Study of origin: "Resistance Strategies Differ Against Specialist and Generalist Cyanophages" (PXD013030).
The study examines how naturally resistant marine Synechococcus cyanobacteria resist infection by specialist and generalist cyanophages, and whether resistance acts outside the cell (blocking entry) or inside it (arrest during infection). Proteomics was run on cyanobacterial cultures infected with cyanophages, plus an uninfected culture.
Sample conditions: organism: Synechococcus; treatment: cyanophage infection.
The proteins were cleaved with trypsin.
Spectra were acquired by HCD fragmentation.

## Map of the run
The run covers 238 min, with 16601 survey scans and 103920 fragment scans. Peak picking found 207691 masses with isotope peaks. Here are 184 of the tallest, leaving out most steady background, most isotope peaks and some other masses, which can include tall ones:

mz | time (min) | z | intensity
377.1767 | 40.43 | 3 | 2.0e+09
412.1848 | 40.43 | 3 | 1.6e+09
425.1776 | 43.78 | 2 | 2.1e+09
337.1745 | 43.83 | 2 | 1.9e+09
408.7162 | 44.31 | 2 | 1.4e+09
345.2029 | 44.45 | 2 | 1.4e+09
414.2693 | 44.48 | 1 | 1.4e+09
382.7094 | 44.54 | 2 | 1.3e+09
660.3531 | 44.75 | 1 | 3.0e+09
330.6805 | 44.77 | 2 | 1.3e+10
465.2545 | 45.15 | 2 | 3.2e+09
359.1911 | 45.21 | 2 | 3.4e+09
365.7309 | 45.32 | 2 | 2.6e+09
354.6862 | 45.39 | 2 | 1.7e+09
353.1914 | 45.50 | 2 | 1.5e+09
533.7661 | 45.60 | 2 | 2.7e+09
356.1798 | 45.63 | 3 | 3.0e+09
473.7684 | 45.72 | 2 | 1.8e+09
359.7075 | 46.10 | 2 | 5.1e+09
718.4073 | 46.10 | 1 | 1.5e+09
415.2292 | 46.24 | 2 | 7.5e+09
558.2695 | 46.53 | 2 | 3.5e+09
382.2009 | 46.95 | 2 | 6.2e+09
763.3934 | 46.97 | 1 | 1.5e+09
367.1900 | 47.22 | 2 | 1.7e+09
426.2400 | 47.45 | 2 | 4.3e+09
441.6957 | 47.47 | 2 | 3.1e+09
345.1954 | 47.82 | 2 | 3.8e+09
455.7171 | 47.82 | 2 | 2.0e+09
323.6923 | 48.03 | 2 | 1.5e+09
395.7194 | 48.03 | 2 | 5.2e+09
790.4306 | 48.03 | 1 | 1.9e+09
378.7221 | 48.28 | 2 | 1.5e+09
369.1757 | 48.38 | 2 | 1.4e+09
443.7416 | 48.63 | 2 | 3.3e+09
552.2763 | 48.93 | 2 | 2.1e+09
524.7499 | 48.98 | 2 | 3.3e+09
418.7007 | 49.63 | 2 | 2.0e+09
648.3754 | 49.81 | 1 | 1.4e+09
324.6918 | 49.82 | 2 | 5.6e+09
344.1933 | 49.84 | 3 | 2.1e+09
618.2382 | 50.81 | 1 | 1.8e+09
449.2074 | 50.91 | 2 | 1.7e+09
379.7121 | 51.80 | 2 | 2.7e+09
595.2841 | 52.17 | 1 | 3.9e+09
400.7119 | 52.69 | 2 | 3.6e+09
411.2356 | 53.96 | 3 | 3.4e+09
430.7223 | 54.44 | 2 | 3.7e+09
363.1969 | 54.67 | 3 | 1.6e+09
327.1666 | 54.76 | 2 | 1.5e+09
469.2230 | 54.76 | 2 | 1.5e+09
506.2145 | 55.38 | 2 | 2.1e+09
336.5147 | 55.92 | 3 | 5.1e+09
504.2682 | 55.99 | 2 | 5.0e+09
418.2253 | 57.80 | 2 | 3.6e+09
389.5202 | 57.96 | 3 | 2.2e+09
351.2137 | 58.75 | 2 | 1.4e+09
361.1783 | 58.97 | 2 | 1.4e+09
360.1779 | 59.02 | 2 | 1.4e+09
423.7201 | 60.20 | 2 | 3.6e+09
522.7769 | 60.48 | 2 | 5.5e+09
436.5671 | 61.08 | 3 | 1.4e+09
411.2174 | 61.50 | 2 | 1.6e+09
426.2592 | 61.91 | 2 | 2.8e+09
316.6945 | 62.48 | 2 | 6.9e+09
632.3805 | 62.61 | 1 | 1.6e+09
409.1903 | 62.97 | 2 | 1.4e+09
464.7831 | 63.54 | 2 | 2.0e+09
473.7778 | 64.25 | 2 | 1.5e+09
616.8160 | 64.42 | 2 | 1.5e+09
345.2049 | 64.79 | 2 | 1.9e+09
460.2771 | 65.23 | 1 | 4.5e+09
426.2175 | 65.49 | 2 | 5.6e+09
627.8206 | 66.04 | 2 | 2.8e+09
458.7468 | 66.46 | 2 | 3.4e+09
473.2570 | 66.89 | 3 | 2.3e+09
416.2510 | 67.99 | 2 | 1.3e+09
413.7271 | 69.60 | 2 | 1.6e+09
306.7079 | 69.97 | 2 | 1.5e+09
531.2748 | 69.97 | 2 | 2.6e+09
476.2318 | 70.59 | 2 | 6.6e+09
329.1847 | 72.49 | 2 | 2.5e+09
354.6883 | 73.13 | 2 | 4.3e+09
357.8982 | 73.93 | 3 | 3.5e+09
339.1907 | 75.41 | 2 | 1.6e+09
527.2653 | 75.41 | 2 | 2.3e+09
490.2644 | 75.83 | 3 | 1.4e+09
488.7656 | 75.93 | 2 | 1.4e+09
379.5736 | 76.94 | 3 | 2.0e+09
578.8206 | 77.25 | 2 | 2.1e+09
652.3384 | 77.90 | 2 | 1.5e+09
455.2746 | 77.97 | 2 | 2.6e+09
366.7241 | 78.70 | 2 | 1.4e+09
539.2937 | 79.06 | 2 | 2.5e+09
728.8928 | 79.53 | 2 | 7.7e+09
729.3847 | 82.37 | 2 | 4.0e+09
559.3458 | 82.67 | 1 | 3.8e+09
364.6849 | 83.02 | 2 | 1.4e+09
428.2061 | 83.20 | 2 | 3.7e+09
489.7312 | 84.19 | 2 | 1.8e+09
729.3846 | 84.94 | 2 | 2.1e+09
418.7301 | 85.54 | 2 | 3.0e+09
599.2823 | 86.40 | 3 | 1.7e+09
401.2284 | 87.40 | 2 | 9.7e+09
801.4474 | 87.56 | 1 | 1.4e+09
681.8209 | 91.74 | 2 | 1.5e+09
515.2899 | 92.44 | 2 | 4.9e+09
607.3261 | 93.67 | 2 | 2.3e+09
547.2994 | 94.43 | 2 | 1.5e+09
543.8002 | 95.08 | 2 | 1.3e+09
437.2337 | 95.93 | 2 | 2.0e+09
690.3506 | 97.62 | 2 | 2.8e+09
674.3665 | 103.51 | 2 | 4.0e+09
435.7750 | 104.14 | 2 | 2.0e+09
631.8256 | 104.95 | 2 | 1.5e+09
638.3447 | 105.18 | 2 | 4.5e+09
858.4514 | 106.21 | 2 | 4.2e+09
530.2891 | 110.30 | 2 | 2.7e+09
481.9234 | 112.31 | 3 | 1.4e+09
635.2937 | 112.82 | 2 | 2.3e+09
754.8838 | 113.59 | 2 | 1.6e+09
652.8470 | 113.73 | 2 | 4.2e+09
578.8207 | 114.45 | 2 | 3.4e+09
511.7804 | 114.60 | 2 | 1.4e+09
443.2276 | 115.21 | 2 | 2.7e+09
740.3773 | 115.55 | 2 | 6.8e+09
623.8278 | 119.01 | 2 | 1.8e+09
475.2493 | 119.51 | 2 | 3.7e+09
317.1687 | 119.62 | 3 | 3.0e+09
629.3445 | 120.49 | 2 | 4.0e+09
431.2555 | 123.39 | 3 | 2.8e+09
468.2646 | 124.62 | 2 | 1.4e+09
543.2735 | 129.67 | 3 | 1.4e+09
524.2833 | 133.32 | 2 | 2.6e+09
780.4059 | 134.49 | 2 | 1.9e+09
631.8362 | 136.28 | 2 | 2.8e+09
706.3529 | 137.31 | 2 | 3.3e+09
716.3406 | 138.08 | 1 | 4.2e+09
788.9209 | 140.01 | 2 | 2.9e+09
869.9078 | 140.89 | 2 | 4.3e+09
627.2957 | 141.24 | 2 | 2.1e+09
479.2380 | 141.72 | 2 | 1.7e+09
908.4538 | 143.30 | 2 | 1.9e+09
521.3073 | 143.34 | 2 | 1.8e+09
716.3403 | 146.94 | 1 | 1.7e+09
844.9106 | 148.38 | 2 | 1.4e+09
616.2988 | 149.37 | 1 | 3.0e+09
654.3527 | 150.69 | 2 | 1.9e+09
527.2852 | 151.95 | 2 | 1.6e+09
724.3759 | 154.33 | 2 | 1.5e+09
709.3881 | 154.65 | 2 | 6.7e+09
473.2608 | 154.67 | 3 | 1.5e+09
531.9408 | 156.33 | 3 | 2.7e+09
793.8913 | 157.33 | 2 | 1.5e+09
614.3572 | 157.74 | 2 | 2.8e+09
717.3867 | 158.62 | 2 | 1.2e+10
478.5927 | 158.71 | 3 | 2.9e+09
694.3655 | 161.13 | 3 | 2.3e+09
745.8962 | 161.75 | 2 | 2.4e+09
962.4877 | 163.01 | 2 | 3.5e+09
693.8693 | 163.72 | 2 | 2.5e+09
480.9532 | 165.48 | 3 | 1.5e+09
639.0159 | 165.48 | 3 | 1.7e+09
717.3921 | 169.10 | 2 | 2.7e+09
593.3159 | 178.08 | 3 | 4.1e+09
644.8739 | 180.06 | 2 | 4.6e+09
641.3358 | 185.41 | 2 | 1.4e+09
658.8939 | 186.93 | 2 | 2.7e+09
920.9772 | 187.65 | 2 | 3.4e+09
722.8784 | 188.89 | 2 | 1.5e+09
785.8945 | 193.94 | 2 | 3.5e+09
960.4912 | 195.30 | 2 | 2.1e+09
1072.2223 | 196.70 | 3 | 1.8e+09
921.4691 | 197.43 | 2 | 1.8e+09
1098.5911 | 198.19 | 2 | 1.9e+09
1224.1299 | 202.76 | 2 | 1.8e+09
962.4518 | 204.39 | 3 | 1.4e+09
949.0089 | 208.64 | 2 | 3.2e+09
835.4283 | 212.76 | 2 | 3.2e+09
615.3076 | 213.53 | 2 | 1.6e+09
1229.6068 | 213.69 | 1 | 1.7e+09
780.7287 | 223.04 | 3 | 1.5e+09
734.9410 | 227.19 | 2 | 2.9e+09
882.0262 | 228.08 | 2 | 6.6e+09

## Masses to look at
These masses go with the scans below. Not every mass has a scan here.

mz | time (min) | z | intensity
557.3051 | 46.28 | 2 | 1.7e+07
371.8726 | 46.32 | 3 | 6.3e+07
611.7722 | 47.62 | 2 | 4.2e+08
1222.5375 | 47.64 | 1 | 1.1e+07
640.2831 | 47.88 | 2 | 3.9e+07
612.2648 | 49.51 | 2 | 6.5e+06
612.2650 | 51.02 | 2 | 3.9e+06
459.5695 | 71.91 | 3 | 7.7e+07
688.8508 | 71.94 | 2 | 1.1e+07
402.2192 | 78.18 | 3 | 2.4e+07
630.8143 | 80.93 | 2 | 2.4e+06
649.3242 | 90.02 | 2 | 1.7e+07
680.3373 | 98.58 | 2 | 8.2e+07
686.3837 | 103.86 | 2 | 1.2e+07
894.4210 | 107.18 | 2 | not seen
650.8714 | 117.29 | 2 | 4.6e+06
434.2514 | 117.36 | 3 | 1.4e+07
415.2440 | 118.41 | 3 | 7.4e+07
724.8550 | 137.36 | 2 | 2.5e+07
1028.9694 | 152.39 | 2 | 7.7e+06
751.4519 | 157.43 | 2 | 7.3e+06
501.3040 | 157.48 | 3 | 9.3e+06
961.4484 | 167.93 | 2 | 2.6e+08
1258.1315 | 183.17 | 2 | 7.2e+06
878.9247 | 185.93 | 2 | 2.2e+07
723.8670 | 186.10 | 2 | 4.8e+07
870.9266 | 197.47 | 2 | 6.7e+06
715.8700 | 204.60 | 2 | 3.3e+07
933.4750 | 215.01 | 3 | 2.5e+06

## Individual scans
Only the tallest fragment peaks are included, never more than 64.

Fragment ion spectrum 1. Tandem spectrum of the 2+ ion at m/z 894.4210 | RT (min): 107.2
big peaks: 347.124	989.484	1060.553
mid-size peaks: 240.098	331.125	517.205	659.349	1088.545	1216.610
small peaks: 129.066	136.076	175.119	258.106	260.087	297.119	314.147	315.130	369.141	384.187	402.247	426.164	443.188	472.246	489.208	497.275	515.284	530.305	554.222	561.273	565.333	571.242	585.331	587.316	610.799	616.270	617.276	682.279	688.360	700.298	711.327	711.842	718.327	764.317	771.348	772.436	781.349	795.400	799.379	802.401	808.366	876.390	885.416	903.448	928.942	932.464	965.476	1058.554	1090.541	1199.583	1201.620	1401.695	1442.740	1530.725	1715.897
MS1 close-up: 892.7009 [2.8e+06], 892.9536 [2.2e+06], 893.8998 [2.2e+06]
Proposed peptide: EQEGQQVGC(cam)IEGANLR (confident, 99%)
Fragment matches: y1 = 175.119 | b2-H2O = 240.098 | b2 = 258.106 | int QEG-H2O = 297.119 | int GQQ = 314.147 | int QEG = 315.130 | b3-H2O = 369.141 | y3 = 402.247 | b4-H2O = 426.164 | int QEGQ = 443.188 | y5 = 530.305 | b5-H2O = 554.222 | y6 = 659.349 | b6-H2O = 682.279 | b6 = 700.298 | y7 = 772.436 | b7-H2O = 781.349 | precursor-H2O++ = 885.416 | y8 = 932.464 | y9 = 989.484 | y10 = 1088.545 | y11-NH3 = 1199.583 | y11 = 1216.610 | y13 = 1401.695 | y14 = 1530.725

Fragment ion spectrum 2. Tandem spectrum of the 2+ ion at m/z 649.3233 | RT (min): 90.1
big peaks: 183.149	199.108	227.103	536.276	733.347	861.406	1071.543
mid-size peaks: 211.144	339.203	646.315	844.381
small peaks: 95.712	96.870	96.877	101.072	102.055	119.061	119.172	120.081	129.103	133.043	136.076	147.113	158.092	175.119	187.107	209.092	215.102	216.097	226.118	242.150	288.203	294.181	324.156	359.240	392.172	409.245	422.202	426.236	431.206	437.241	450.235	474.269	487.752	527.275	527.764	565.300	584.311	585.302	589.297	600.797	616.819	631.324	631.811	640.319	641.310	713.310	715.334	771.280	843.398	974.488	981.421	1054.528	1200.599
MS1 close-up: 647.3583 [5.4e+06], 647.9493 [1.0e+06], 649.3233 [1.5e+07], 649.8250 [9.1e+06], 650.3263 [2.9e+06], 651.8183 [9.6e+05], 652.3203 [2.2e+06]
Proposed peptide: PEPIQSGDDALR (confident, 99%)
Fragment matches: immonium Q = 101.072 | immonium E = 102.055 | y1-NH3 = 158.092 | y1 = 175.119 | int PI-CO = 183.149 | a2 = 199.108 | b2-H2O = 209.092 | int PI = 211.144 | int QS = 216.097 | b2 = 227.103 | int IQ = 242.150 | y2 = 288.203 | b3 = 324.156 | int PIQ = 339.203 | y3 = 359.240 | a4 = 409.245 | y8-H2O++ = 422.202 | int PIQS = 426.236 | y8++ = 431.206 | b4 = 437.241 | y4 = 474.269 | y9++ = 487.752 | y10-H2O++ = 527.275 | y10-NH3++ = 527.764 | y10++ = 536.276 | b5 = 565.300 | y5 = 589.297 | y11++ = 600.797 | precursor-H2O++ = 640.319 | y6 = 646.315 | y7-H2O = 715.334 | y7 = 733.347 | y8-H2O = 843.398 | y8-NH3 = 844.381 | y8 = 861.406 | y9 = 974.488 | y10-NH3 = 1054.528 | y10 = 1071.543 | y11 = 1200.599

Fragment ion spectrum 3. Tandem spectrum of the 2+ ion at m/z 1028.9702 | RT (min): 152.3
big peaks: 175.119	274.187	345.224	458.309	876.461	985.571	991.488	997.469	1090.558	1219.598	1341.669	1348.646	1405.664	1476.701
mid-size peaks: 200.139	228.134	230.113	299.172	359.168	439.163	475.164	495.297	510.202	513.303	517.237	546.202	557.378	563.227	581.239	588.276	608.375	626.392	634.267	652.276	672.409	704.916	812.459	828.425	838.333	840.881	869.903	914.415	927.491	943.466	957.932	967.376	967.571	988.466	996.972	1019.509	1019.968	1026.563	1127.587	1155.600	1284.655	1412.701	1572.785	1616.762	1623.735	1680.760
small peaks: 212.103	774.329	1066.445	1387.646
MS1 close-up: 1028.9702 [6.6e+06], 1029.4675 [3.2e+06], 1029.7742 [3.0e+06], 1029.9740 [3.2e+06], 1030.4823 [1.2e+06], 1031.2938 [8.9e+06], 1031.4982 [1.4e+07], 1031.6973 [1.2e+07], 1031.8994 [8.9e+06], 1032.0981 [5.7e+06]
Proposed peptide: AASFGM(ox)AGEEVDGM(ox)DVLAVR (confident, 99%)
Fragment matches: y1 = 175.119 | b3-H2O = 212.103 | b3 = 230.113 | y2 = 274.187 | y3 = 345.224 | b4-H2O = 359.168 | int SFGM(ox) = 439.163 | y4 = 458.309 | b6-CH4SO = 517.237 | y5 = 557.378 | b6-H2O = 563.227 | b6 = 581.239 | b7-CH4SO = 588.276 | b7-H2O = 634.267 | b7 = 652.276 | y6 = 672.409 | y8-CH4SO = 812.459 | b9 = 838.333 | y16++ = 840.881 | y8 = 876.461 | y17++ = 914.415 | y9-CH4SO = 927.491 | y18++ = 957.932 | b10 = 967.376 | y9 = 991.488 | precursor-CH4SO++ = 996.972 | precursor-CH4SO++ iso1 = 997.469 | precursor-H2O++ = 1019.968 | y10-CH4SO = 1026.563 | b11 = 1066.445 | y10 = 1090.558 | y11-CH4SO = 1155.600 | y11 = 1219.598 | y13-CH4SO = 1341.669 | y12 = 1348.646 | y13-H2O = 1387.646 | y13 = 1405.664 | y14-CH4SO = 1412.701 | y14 = 1476.701 | y16-CH4SO = 1616.762 | y15 = 1623.735 | y16 = 1680.760

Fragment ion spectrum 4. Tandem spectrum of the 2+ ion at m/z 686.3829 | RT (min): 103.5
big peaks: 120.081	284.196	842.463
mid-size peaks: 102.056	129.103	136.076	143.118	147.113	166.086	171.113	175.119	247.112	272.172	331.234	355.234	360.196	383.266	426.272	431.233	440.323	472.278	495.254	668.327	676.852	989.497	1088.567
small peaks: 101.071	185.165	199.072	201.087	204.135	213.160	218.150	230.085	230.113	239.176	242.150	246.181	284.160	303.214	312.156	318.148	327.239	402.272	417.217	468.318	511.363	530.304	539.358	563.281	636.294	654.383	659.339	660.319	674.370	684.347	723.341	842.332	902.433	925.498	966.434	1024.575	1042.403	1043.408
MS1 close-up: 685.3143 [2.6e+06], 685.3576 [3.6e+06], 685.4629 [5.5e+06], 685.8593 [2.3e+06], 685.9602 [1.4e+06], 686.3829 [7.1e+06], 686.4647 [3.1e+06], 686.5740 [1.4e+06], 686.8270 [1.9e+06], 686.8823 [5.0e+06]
Proposed peptide: AVIVM(ox)PATTPEVK (confident, 99%)
Fragment matches: immonium E = 102.056 | y1-H2O = 129.103 | a2 = 143.118 | y1 = 147.113 | b2 = 171.113 | y2 = 246.181 | b3 = 284.196 | int IVM(ox) = 360.196 | b4 = 383.266 | y4 = 472.278 | y9++ = 495.254 | b5 = 530.304 | precursor-CH4SO++ = 654.383 | y6 = 674.370 | y8 = 842.463 | y9-CH4SO = 925.498 | y9 = 989.497 | y10-CH4SO = 1024.575 | y10 = 1088.567

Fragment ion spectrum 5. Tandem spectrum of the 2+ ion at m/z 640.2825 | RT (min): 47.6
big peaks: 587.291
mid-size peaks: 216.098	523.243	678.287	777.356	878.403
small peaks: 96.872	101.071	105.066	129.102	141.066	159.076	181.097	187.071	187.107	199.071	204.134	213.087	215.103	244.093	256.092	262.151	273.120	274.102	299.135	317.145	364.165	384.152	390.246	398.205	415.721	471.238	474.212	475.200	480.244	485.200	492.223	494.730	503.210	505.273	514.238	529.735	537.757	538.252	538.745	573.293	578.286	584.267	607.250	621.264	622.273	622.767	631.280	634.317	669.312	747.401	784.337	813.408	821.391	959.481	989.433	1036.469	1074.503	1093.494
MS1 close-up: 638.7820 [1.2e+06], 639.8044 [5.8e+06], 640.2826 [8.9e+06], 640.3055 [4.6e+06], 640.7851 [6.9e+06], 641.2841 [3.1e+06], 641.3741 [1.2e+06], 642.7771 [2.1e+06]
Proposed peptide: no peptide assigned

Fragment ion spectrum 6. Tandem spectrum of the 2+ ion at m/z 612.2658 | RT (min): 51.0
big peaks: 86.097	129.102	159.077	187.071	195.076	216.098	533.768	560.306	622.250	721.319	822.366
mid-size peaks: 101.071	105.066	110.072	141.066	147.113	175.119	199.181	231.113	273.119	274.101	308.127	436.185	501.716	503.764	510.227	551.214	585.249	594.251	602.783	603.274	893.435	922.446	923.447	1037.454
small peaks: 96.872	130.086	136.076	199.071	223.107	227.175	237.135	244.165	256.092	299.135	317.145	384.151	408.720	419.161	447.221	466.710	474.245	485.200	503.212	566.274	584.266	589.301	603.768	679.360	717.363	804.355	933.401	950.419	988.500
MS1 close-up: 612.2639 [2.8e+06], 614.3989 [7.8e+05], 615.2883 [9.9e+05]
Proposed peptide: GESQTVADQ(deam)C(cam)K (confident, 99%)
Fragment matches: immonium Q = 101.071 | y1-H2O = 129.102 | y1-NH3 = 130.086 | y1 = 147.113 | a2 = 159.077 | b2 = 187.071 | int SQ = 216.098 | b3-H2O = 256.092 | b3 = 274.101 | int SQT-H2O = 299.135 | int SQT = 317.145 | b4-H2O = 384.151 | y3-NH3 = 419.161 | y3 = 436.185 | y8-H2O++ = 466.710 | b5-H2O = 485.200 | b5 = 503.212 | y9-H2O++ = 510.227 | y4 = 551.214 | b6-H2O = 584.266 | b6-NH3 = 585.249 | y5 = 622.250 | y6 = 721.319 | y7-H2O = 804.355 | y7 = 822.366 | y8-NH3 = 933.401 | y8 = 950.419 | y9 = 1037.454

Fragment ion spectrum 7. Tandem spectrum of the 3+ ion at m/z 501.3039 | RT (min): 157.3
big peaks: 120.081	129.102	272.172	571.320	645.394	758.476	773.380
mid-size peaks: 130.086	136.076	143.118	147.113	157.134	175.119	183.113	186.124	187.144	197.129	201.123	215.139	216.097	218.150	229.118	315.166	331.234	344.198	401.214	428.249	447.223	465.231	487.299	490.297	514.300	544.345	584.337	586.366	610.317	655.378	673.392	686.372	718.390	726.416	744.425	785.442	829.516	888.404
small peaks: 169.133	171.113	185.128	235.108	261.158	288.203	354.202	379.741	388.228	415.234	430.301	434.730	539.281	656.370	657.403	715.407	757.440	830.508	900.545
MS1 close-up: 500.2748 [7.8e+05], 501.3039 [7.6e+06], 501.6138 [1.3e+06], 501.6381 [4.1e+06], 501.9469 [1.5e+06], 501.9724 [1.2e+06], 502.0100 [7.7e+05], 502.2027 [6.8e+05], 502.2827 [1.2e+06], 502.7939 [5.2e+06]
Proposed peptide: GKTTLTAAITNVLAK (confident, 99%)
Fragment matches: y1-H2O = 129.102 | y1-NH3 = 130.086 | y1 = 147.113 | b2 = 186.124 | y2-NH3 = 201.123 | y2 = 218.150 | int TNV = 315.166 | y3 = 331.234 | y7++ = 379.741 | int ITNV = 428.249 | y4 = 430.301 | y5 = 544.345 | b6-H2O = 584.337 | y6 = 645.394 | b7-H2O = 655.378 | b7 = 673.392 | b8-H2O = 726.416 | b8 = 744.425 | y7 = 758.476 | y8 = 829.516 | y9 = 900.545

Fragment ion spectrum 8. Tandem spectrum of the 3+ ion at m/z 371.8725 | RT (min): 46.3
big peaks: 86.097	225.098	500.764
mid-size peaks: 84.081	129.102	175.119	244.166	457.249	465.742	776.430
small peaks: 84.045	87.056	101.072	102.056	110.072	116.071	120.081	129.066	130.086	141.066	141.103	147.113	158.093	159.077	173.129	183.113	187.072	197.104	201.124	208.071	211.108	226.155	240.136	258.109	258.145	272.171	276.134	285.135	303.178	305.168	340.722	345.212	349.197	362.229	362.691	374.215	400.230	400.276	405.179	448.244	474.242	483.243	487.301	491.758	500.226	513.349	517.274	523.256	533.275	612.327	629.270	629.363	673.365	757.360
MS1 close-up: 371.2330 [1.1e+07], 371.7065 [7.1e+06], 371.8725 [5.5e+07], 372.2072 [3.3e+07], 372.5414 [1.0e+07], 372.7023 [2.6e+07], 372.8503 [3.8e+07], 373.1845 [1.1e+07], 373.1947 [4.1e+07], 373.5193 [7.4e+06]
Proposed peptide: ISHFQEKPK (confident, 99%)
Fragment matches: immonium E-H2O = 84.045 | immonium K-NH3 = 84.081 | immonium L/I = 86.097 | immonium Q = 101.072 | immonium E = 102.056 | immonium H = 110.072 | immonium F = 120.081 | y1-H2O = 129.102 | y1-NH3 = 130.086 | y1 = 147.113 | a2 = 173.129 | b2-H2O = 183.113 | int SH-CO = 197.104 | b2 = 201.124 | int SH = 225.098 | y2-H2O = 226.155 | int EK-H2O = 240.136 | y2 = 244.166 | int QE = 258.109 | int EK = 258.145 | int FQ = 276.134 | int HF = 285.135 | y7+++ = 305.168 | int FQE = 405.179 | y7-H2O++ = 448.244 | y7++ = 457.249 | y8-H2O++ = 491.758 | int SHFQ = 500.226 | y8++ = 500.764 | int FQEK = 533.275 | y5 = 629.363 | y6 = 776.430

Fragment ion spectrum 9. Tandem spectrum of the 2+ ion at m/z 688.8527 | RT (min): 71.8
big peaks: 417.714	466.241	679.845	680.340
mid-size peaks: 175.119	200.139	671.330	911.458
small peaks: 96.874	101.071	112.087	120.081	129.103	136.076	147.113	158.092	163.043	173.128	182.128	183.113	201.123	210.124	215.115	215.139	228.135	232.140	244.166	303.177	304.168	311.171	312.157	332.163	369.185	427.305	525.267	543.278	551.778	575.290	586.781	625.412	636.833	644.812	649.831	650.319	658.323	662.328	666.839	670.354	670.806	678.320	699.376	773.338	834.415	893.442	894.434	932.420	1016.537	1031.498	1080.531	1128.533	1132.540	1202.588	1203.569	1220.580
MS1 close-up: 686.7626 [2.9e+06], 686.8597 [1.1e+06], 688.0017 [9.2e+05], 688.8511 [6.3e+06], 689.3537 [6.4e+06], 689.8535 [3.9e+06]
Proposed peptide: QVTVDRPDYAGR (confident, 99%)
Fragment matches: a1 = 101.071 | immonium R-NH3 = 112.087 | immonium Y = 136.076 | y1-NH3 = 158.092 | int VT-CO = 173.128 | y1 = 175.119 | int VT-H2O = 183.113 | a2 = 200.139 | int VT = 201.123 | b2-H2O = 210.124 | y2-NH3 = 215.115 | b2 = 228.135 | y2 = 232.140 | y3 = 303.177 | b3-H2O = 311.171 | b3-NH3 = 312.157 | int DRP = 369.185 | y7++ = 417.714 | y4 = 466.241 | b5-H2O = 525.267 | b5 = 543.278 | y10++ = 575.290 | y6 = 678.320 | precursor-H2O++ = 679.845 | precursor-NH3++ = 680.340 | b6 = 699.376 | y7 = 834.415 | b8-H2O = 893.442 | b8-NH3 = 894.434 | b8 = 911.458 | y8-NH3 = 932.420 | y9-NH3 = 1031.498 | b10-NH3 = 1128.533 | y10-NH3 = 1132.540 | b11 = 1202.588

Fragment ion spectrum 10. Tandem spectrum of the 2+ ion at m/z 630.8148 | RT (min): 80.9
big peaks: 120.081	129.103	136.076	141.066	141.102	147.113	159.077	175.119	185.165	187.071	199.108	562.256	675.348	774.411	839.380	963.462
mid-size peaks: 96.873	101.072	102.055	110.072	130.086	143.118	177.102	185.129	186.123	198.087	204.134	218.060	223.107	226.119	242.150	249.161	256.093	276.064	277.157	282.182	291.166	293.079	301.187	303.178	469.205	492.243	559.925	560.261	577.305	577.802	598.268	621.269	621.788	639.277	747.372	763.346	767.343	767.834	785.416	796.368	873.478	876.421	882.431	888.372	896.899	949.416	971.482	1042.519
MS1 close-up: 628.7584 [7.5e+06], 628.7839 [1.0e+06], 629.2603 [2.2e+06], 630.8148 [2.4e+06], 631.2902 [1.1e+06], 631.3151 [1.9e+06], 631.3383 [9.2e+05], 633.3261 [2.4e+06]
Proposed peptide: GGEGSVVLSGDQR (confident, 98%)
Fragment matches: immonium Q = 101.072 | immonium E = 102.055 | y1 = 175.119 | y2 = 303.178 | b6-H2O = 469.205 | y5 = 562.256 | y6 = 675.348 | y7 = 774.411 | y8 = 873.478

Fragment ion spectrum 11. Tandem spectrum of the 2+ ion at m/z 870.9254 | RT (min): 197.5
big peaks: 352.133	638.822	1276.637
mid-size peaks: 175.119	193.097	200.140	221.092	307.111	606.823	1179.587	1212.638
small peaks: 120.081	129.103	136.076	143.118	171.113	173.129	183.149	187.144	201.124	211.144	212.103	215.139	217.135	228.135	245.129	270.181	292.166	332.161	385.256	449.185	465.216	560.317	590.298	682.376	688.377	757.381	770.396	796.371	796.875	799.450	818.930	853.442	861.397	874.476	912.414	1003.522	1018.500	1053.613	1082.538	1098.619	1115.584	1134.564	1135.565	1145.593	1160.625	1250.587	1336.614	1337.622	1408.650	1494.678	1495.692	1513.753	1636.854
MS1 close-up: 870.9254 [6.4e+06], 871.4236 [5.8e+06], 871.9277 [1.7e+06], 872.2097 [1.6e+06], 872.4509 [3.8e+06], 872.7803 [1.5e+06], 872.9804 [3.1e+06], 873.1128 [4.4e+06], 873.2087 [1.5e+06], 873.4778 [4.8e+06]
Proposed peptide: GYMLPPGLSFVAM(ox)GER (probable, 90%)
Fragment matches: immonium F = 120.081 | immonium Y = 136.076 | int GL-CO = 143.118 | int GL = 171.113 | int LS-CO = 173.129 | y1 = 175.119 | int LP-CO = 183.149 | a2 = 193.097 | int LS = 201.124 | int LP = 211.144 | b2 = 221.092 | b3 = 352.133 | b4 = 465.216 | y11++ = 590.298 | y12-CH4SO++ = 606.823 | y12++ = 638.822 | y10 = 1082.538 | y11-CH4SO = 1115.584 | y11 = 1179.587 | y12-CH4SO = 1212.638 | y12 = 1276.637

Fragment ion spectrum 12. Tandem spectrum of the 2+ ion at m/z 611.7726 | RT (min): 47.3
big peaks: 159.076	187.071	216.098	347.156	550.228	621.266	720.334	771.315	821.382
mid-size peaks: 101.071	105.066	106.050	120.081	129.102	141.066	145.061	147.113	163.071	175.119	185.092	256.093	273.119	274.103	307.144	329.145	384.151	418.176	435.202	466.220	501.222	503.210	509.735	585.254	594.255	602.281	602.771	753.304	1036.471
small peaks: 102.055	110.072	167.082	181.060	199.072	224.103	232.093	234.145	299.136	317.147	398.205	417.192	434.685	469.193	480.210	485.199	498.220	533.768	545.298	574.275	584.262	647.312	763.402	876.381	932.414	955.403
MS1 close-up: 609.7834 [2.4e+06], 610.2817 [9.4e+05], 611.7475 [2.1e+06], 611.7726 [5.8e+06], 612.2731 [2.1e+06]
Compared with scan 6, the neutral mass is about 0.99 Da lighter. The peaks in common include that scan's b2, b3, b5 and y1. Shifted by that mass: scan 6's y3 to 435.202, y4 to 550.228, y5 to 621.266, y6 to 720.334, y7 to 821.382.
Proposed peptide: GESQTVADQC(cam)K (confident, 99%)
Fragment matches: immonium Q = 101.071 | immonium E = 102.055 | y1-H2O = 129.102 | y1 = 147.113 | a2 = 159.076 | b2 = 187.071 | int SQ = 216.098 | b3-H2O = 256.093 | b3 = 274.103 | int SQT-H2O = 299.136 | y2 = 307.144 | int SQT = 317.147 | b4-H2O = 384.151 | y3-H2O = 417.192 | y3-NH3 = 418.176 | y3 = 435.202 | y8-H2O++ = 466.220 | b5-H2O = 485.199 | b5 = 503.210 | y9-H2O++ = 509.735 | y4 = 550.228 | b6-H2O = 584.262 | b6-NH3 = 585.254 | b6 = 602.281 | precursor-H2O++ = 602.771 | y5 = 621.266 | y6 = 720.334 | b8-NH3 = 771.315 | y7 = 821.382 | y8-NH3 = 932.414 | y9 = 1036.471

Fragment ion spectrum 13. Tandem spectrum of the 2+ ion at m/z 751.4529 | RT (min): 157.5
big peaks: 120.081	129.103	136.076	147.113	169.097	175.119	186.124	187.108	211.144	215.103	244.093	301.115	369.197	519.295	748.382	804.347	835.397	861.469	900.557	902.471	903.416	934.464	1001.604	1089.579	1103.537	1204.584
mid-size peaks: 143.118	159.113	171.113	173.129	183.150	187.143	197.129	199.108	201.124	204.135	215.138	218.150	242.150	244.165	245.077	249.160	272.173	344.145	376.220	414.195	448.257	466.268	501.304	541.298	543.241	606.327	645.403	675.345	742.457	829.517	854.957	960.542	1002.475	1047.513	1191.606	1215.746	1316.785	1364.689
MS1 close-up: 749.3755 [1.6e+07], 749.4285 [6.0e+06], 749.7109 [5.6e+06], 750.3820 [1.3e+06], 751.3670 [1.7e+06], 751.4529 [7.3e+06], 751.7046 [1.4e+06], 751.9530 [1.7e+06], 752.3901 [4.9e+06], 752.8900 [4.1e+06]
Same neutral mass as scan 7, in a different charge state and at about the same time. Recurring here: that scan's b2, y1, y2, y6, y8 and y9.
Proposed peptide: GKTTLTAAITNVLAK (confident, 99%)
Fragment matches: y1-H2O = 129.103 | y1 = 147.113 | b2-NH3 = 169.097 | b2 = 186.124 | y2-NH3 = 201.124 | y2 = 218.150 | b5 = 501.304 | y6 = 645.403 | precursor-H2O++ = 742.457 | y8 = 829.517 | y9 = 900.557 | y10 = 1001.604 | y12 = 1215.746 | y13 = 1316.785

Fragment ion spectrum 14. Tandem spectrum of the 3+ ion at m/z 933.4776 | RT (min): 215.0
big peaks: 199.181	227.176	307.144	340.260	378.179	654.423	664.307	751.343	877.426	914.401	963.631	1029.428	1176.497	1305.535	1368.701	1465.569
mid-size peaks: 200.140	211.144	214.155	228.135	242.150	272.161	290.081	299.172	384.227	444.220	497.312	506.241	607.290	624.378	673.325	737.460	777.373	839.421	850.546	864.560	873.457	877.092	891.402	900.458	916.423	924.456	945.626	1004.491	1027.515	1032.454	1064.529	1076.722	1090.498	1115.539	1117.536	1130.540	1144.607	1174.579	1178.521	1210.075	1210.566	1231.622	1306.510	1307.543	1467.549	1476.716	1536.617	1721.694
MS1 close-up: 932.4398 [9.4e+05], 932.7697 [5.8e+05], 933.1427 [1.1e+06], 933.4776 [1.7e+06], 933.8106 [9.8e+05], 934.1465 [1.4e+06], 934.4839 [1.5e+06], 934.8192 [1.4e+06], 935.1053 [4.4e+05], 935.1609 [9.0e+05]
Proposed peptide: ILLLGSGPIVIGQAC(cam)EFDYSGTQAC(cam)K selected as M+1 (probable, 90%)
Fragment matches: a2 = 199.181 | int PI = 211.144 | b2 = 227.176 | int C(cam)E = 290.081 | int IGQ = 299.172 | y2 = 307.144 | b3 = 340.260 | y3 = 378.179 | y4 = 506.241 | y5 = 607.290 | b7 = 654.423 | y6 = 664.307 | y7 = 751.343 | b9 = 864.560 | y8 = 914.401 | b10-H2O = 945.626 | b10 = 963.631 | y9 = 1029.428 | b11 = 1076.722 | y10 = 1176.497 | y11 = 1305.535 | y12 = 1465.569 | y13 = 1536.617 | y15 = 1721.694

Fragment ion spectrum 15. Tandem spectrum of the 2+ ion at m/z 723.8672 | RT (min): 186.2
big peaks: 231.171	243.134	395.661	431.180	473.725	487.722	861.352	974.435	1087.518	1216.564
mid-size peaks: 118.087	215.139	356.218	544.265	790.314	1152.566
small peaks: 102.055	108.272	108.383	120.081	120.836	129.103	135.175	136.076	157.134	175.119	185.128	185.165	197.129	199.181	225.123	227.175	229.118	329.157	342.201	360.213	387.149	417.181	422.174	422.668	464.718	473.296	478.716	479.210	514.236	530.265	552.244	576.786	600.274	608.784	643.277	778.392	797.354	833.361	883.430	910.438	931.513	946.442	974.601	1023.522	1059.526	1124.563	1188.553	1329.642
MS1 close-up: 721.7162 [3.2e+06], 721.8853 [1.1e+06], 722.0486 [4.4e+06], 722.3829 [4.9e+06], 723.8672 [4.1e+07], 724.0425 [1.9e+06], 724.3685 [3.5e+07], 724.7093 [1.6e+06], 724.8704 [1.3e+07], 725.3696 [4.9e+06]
Proposed peptide: RGDNAEM(ox)AIIELV (confident, 99%)
Fragment matches: immonium E = 102.055 | y1 = 118.087 | int AI-CO = 157.134 | int AI = 185.128 | int II-CO = 199.181 | int IE-CO = 215.139 | int IE-H2O = 225.123 | int II = 227.175 | y2 = 231.171 | int IE = 243.134 | b3 = 329.157 | y3-H2O = 342.201 | int IIE = 356.218 | y3 = 360.213 | b7-NH3++ = 387.149 | b7++ = 395.661 | b8-H2O++ = 422.174 | b8-NH3++ = 422.668 | b8++ = 431.180 | y4 = 473.296 | b9-H2O++ = 478.716 | b9-NH3++ = 479.210 | b9++ = 487.722 | b5 = 514.236 | b10++ = 544.265 | b11-NH3++ = 600.274 | b11++ = 608.784 | b6 = 643.277 | b7 = 790.314 | b8-CH4SO = 797.354 | a8 = 833.361 | b8 = 861.352 | b9-CH4SO = 910.438 | a9 = 946.442 | b9 = 974.435 | b10-CH4SO = 1023.522 | a10 = 1059.526 | b10 = 1087.518 | b11-CH4SO = 1152.566 | b11 = 1216.564 | b12 = 1329.642

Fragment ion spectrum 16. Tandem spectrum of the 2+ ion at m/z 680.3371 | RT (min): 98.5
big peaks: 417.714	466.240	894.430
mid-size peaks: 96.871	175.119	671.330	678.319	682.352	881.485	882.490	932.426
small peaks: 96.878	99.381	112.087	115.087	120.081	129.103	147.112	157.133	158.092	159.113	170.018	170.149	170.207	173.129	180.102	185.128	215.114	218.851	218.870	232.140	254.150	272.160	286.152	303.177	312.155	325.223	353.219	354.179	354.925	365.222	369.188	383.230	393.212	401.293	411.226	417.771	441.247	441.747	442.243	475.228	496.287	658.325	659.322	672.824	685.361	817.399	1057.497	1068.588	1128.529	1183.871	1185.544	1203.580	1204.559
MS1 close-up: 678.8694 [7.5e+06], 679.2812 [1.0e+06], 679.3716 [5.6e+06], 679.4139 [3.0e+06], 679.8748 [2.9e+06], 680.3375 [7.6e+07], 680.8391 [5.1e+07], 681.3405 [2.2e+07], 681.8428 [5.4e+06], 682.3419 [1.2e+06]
Relative to scan 9, this peptide measures about 17.03 Da lighter. Recurring here: scan 9's y1, y2, y3, y4, y6 and y7++. Shifted by that mass: scan 9's b6 to 682.352, b8 to 894.430, b11 to 1185.544.
Proposed peptide: (pyro)-QVTVDRPDYAGR (confident, 99%)
Fragment matches: immonium R-NH3 = 112.087 | y1-NH3 = 158.092 | y1 = 175.119 | y2-NH3 = 215.114 | y2 = 232.140 | y3-NH3 = 286.152 | y3 = 303.177 | b3 = 312.155 | int DRP = 369.188 | a4 = 383.230 | b4-H2O = 393.212 | b4 = 411.226 | y7++ = 417.714 | y4 = 466.240 | y8++ = 475.228 | precursor-H2O++ = 671.330 | y6 = 678.319 | b6 = 682.352 | y7-NH3 = 817.399 | b8 = 894.430 | y8-NH3 = 932.426 | b9 = 1057.497 | b10 = 1128.529 | b11 = 1185.544

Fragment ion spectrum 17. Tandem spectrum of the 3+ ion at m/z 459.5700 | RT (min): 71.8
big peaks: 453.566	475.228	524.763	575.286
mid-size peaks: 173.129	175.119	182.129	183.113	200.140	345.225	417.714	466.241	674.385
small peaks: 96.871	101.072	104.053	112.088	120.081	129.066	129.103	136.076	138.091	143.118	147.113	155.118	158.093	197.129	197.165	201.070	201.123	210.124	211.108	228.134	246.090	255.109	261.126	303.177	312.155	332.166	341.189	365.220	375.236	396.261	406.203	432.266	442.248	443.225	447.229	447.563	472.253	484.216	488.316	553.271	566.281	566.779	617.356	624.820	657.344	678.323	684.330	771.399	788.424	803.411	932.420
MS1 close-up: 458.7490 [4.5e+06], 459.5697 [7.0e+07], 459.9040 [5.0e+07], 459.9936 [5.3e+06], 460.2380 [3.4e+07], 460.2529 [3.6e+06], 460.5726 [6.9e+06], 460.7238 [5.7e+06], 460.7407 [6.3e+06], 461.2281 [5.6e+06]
Same neutral mass as scan 9, at another charge and at about the same time. Recurring here: that scan's b2, y1, y3, y4, y6, y7++ and y10++.
Proposed peptide: QVTVDRPDYAGR (confident, 99%)
Fragment matches: a1 = 101.072 | immonium R-NH3 = 112.088 | int AG = 129.066 | immonium Y = 136.076 | y1-NH3 = 158.093 | int VT-CO = 173.129 | y1 = 175.119 | int VT-H2O = 183.113 | a2 = 200.140 | int VT = 201.123 | b2-H2O = 210.124 | b2-NH3 = 211.108 | b2 = 228.134 | y3 = 303.177 | b3-NH3 = 312.155 | b6-H2O++ = 341.189 | y7++ = 417.714 | b8-H2O++ = 447.229 | precursor-H2O+++ = 453.566 | y4 = 466.241 | int TVDR = 472.253 | y8++ = 475.228 | int DRPD = 484.216 | y9++ = 524.763 | y10-H2O++ = 566.281 | y10-NH3++ = 566.779 | y10++ = 575.286 | y11++ = 624.820 | y6 = 678.323 | y8-NH3 = 932.420

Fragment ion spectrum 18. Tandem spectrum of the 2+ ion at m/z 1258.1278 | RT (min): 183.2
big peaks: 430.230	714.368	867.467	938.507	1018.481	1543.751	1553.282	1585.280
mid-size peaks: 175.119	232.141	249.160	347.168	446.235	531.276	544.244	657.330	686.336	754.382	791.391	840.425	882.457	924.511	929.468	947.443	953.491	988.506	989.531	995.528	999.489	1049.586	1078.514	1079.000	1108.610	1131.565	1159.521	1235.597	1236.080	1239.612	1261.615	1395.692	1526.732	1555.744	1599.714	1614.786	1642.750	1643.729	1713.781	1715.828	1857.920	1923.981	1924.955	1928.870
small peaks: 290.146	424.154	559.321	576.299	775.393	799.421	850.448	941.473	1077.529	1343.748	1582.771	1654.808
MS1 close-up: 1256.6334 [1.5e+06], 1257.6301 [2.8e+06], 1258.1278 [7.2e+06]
Proposed peptide: LDASAVELTAPGQSWGNQLDLNSK selected as M+1 (probable, 90%)
Fragment matches: y5 = 576.299 | b7 = 686.336 | b8 = 799.421 | b9-H2O = 882.457 | b10-H2O = 953.491 | y9 = 988.506 | y11 = 1261.615 | y14 = 1543.751 | y15 = 1614.786 | y16 = 1715.828

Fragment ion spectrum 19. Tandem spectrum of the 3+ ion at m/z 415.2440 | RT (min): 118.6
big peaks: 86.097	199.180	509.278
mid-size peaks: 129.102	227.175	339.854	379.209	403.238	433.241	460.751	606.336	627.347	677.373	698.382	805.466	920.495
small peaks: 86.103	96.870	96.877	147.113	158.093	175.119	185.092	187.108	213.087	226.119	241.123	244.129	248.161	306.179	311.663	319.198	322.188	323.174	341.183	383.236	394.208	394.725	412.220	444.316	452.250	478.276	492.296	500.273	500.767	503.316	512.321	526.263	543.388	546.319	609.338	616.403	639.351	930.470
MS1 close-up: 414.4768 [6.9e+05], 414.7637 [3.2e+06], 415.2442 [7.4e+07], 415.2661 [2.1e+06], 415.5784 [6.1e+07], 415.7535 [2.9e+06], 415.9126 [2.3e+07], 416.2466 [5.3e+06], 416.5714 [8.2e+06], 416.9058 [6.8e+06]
Proposed peptide: LIPDKANLGFR (confident, 99%)
Fragment matches: immonium L/I = 86.097 | y1-NH3 = 158.093 | y1 = 175.119 | int PD-CO = 185.092 | a2 = 199.180 | int PD = 213.087 | b2 = 227.175 | int DK = 244.129 | y2 = 322.188 | y9+++ = 339.854 | int PDK = 341.183 | y3 = 379.209 | y7-NH3++ = 394.725 | y7++ = 403.238 | int PDKA = 412.220 | y8++ = 460.751 | y4 = 492.296 | y9-H2O++ = 500.273 | y9-NH3++ = 500.767 | y9++ = 509.278 | int PDKAN = 526.263 | y5 = 606.336 | int PDKANL = 639.351 | y6 = 677.373 | y7 = 805.466 | y8 = 920.495
Apparently also in the isolation window: LRLEDAINATK, charge 3, m/z 415.24; its peaks: y1 = 147.113 | y2 = 248.161 | y3 = 319.198 | y4 = 433.241 | b4 = 512.321 | b5 = 627.347 | b6 = 698.382

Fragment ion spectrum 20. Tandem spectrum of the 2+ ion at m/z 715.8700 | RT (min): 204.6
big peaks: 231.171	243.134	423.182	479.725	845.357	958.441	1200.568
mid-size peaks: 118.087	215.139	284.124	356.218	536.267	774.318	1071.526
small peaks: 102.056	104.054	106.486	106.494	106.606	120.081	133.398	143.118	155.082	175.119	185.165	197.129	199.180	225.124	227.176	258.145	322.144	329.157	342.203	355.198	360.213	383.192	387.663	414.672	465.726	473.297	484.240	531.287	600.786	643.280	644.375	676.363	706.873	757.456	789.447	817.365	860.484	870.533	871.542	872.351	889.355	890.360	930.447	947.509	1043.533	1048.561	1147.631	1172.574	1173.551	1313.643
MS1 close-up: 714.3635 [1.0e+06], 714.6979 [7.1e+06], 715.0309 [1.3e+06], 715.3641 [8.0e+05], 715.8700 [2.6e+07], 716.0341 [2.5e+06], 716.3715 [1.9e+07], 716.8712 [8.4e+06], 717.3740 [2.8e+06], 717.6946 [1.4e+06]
Compared with scan 15, the neutral mass is about 15.99 Da lighter. The peaks in common include scan 15's b3, b6, y1, y2, y3 and y4. Shifted by that mass, divided by the ion's charge: scan 15's b7 to 774.318, b7++ to 387.663, b8 to 845.357, b8++ to 423.182, b9 to 958.441.
Proposed peptide: RGDNAEMAIIELV (confident, 99%)
Fragment matches: immonium E = 102.056 | immonium M = 104.054 | y1 = 118.087 | int II-CO = 199.180 | int IE-CO = 215.139 | int IE-H2O = 225.124 | int II = 227.176 | y2 = 231.171 | int IE = 243.134 | b6++ = 322.144 | b3 = 329.157 | y3-H2O = 342.203 | int IIE = 356.218 | y3 = 360.213 | b7++ = 387.663 | b8-NH3++ = 414.672 | b8++ = 423.182 | y4 = 473.297 | b9++ = 479.725 | b10++ = 536.267 | b11++ = 600.786 | b6 = 643.280 | b7 = 774.318 | a8 = 817.365 | b8 = 845.357 | a9 = 930.447 | b9 = 958.441 | a10 = 1043.533 | b10 = 1071.526 | a11 = 1172.574 | b11 = 1200.568 | b12 = 1313.643

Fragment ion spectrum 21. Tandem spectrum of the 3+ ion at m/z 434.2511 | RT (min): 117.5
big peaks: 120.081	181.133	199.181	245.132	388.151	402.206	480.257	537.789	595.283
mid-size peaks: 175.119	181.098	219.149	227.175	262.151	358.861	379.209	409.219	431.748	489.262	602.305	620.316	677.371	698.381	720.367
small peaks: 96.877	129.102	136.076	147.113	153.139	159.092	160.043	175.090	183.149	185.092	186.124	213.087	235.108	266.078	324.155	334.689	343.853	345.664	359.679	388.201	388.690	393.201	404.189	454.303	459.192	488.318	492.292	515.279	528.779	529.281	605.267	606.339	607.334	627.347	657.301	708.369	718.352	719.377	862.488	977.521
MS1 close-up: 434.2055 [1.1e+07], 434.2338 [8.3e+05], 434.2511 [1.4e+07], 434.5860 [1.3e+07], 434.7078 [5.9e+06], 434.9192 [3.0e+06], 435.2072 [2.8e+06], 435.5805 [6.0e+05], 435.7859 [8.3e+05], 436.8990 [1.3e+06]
Against scan 19, this peptide measures about 57.02 Da heavier. Shared peaks include that scan's b2, y1, y3, y4, y5 and y6. Shifted by that mass, divided by the ion's charge: that scan's y7 to 862.488, y7++ to 431.748, y8 to 977.521, y8++ to 489.262, y9++ to 537.789.
Proposed peptide: LIPDK(cam)ANLGFR (probable, 90%)
Fragment matches: immonium F = 120.081 | y1 = 175.119 | a2 = 199.181 | b2 = 227.175 | y9+++ = 358.861 | y3 = 379.209 | y7++ = 431.748 | y8-H2O++ = 480.257 | y8++ = 489.262 | y4 = 492.292 | y9-H2O++ = 528.779 | y9-H2O++ iso1 = 529.281 | y9++ = 537.789 | y5 = 606.339 | y6 = 677.371 | y7 = 862.488 | y8 = 977.521

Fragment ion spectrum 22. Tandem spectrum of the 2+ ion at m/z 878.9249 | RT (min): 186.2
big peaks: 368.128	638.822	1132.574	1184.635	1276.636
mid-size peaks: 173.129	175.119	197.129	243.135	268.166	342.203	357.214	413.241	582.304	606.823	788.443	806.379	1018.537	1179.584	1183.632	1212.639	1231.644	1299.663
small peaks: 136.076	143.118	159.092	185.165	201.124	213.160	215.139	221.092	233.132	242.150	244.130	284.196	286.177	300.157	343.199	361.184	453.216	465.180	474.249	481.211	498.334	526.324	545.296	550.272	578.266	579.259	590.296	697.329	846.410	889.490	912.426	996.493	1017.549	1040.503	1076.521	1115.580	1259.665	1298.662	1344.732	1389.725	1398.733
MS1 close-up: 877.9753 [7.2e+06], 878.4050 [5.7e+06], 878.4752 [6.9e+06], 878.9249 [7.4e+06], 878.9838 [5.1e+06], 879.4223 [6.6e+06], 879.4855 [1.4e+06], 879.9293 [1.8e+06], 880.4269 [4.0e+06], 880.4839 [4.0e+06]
Against scan 11, this peptide measures about 16.00 Da heavier. Shared peaks include that scan's b2, y1, y11, y11++, y12 and y12++. Shifted by that mass: scan 11's b3 to 368.128, b4 to 481.211.
Proposed peptide: GYM(ox)LPPGLSFVAM(ox)GER (confident, 99%)
Fragment matches: immonium Y = 136.076 | y1 = 175.119 | b2 = 221.092 | int PGL = 268.166 | y3 = 361.184 | b3 = 368.128 | a4 = 453.216 | b4 = 481.211 | a5 = 550.272 | b5 = 578.266 | y5 = 579.259 | y11++ = 590.296 | y12-CH4SO++ = 606.823 | y12++ = 638.822 | y8 = 912.426 | y10-CH4SO = 1018.537 | y11-CH4SO = 1115.580 | y11 = 1179.584 | y12-CH4SO = 1212.639 | y12 = 1276.636 | y13 = 1389.725
Apparently also in the isolation window: LEVALVDQTPVAQAFR, charge 2, m/z 878.99; its peaks: b2 = 243.135 | b3 = 342.203 | b4 = 413.241 | b5 = 526.324 | y7 = 788.443 | y8 = 889.490 | y9 = 1017.549 | y10 = 1132.574 | y11 = 1231.644 | y12 = 1344.732

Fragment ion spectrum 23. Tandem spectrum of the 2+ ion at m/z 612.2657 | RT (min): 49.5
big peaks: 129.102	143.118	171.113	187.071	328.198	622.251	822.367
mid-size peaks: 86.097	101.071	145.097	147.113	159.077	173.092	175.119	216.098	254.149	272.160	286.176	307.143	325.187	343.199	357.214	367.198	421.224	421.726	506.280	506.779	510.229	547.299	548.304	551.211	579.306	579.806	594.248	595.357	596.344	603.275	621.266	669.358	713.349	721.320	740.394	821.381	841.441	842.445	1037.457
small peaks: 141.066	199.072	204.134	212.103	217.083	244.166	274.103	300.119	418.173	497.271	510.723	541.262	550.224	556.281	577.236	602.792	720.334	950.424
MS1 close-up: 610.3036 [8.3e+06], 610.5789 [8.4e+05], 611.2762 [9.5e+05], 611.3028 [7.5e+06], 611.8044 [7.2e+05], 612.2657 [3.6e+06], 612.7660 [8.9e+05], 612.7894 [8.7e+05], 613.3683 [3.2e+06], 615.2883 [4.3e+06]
Same precursor as scan 6, but 2 min earlier. The peaks in common include scan 6's b3, y1, y4, y5, y6, y7, y8 and y9.
Proposed peptide: GESQTVADQ(deam)C(cam)K (probable, 90%)
Fragment matches: immonium Q = 101.071 | y1-H2O = 129.102 | y1 = 147.113 | a2 = 159.077 | b2 = 187.071 | int TVA-H2O = 254.149 | int TVA = 272.160 | b3 = 274.103 | y2 = 307.143 | y3-H2O = 418.173 | y9-H2O++ = 510.229 | y9-NH3++ = 510.723 | y4 = 551.211 | y5 = 622.251 | y6 = 721.320 | y7 = 822.367 | y8 = 950.424 | y9 = 1037.457

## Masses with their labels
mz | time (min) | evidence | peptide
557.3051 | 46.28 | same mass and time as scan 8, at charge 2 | ISHFQEKPK
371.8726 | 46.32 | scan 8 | ISHFQEKPK
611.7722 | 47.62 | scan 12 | GESQTVADQC(cam)K
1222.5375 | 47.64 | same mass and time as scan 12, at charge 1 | GESQTVADQC(cam)K
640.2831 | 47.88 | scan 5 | unlabelled
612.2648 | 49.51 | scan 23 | GESQTVADQ(deam)C(cam)K
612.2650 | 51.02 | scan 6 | GESQTVADQ(deam)C(cam)K
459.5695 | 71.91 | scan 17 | QVTVDRPDYAGR
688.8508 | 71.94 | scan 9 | QVTVDRPDYAGR
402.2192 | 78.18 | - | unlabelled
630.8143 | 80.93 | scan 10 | GGEGSVVLSGDQR
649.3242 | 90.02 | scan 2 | PEPIQSGDDALR
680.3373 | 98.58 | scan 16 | (pyro)-QVTVDRPDYAGR
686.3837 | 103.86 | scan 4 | AVIVM(ox)PATTPEVK
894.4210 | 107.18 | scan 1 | EQEGQQVGC(cam)IEGANLR
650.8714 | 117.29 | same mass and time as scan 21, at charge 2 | LIPDK(cam)ANLGFR
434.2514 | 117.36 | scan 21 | LIPDK(cam)ANLGFR
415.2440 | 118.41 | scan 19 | LIPDKANLGFR
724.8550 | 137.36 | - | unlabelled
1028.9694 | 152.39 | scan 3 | AASFGM(ox)AGEEVDGM(ox)DVLAVR
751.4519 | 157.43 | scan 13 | GKTTLTAAITNVLAK
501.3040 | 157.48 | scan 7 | GKTTLTAAITNVLAK
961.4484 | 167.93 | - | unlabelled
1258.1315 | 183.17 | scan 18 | LDASAVELTAPGQSWGNQLDLNSK selected as M+1
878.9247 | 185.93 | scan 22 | GYM(ox)LPPGLSFVAM(ox)GER
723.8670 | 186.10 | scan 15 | RGDNAEM(ox)AIIELV
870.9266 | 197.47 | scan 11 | GYMLPPGLSFVAM(ox)GER
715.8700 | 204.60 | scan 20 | RGDNAEMAIIELV
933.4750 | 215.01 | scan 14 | ILLLGSGPIVIGQAC(cam)EFDYSGTQAC(cam)K selected as M+1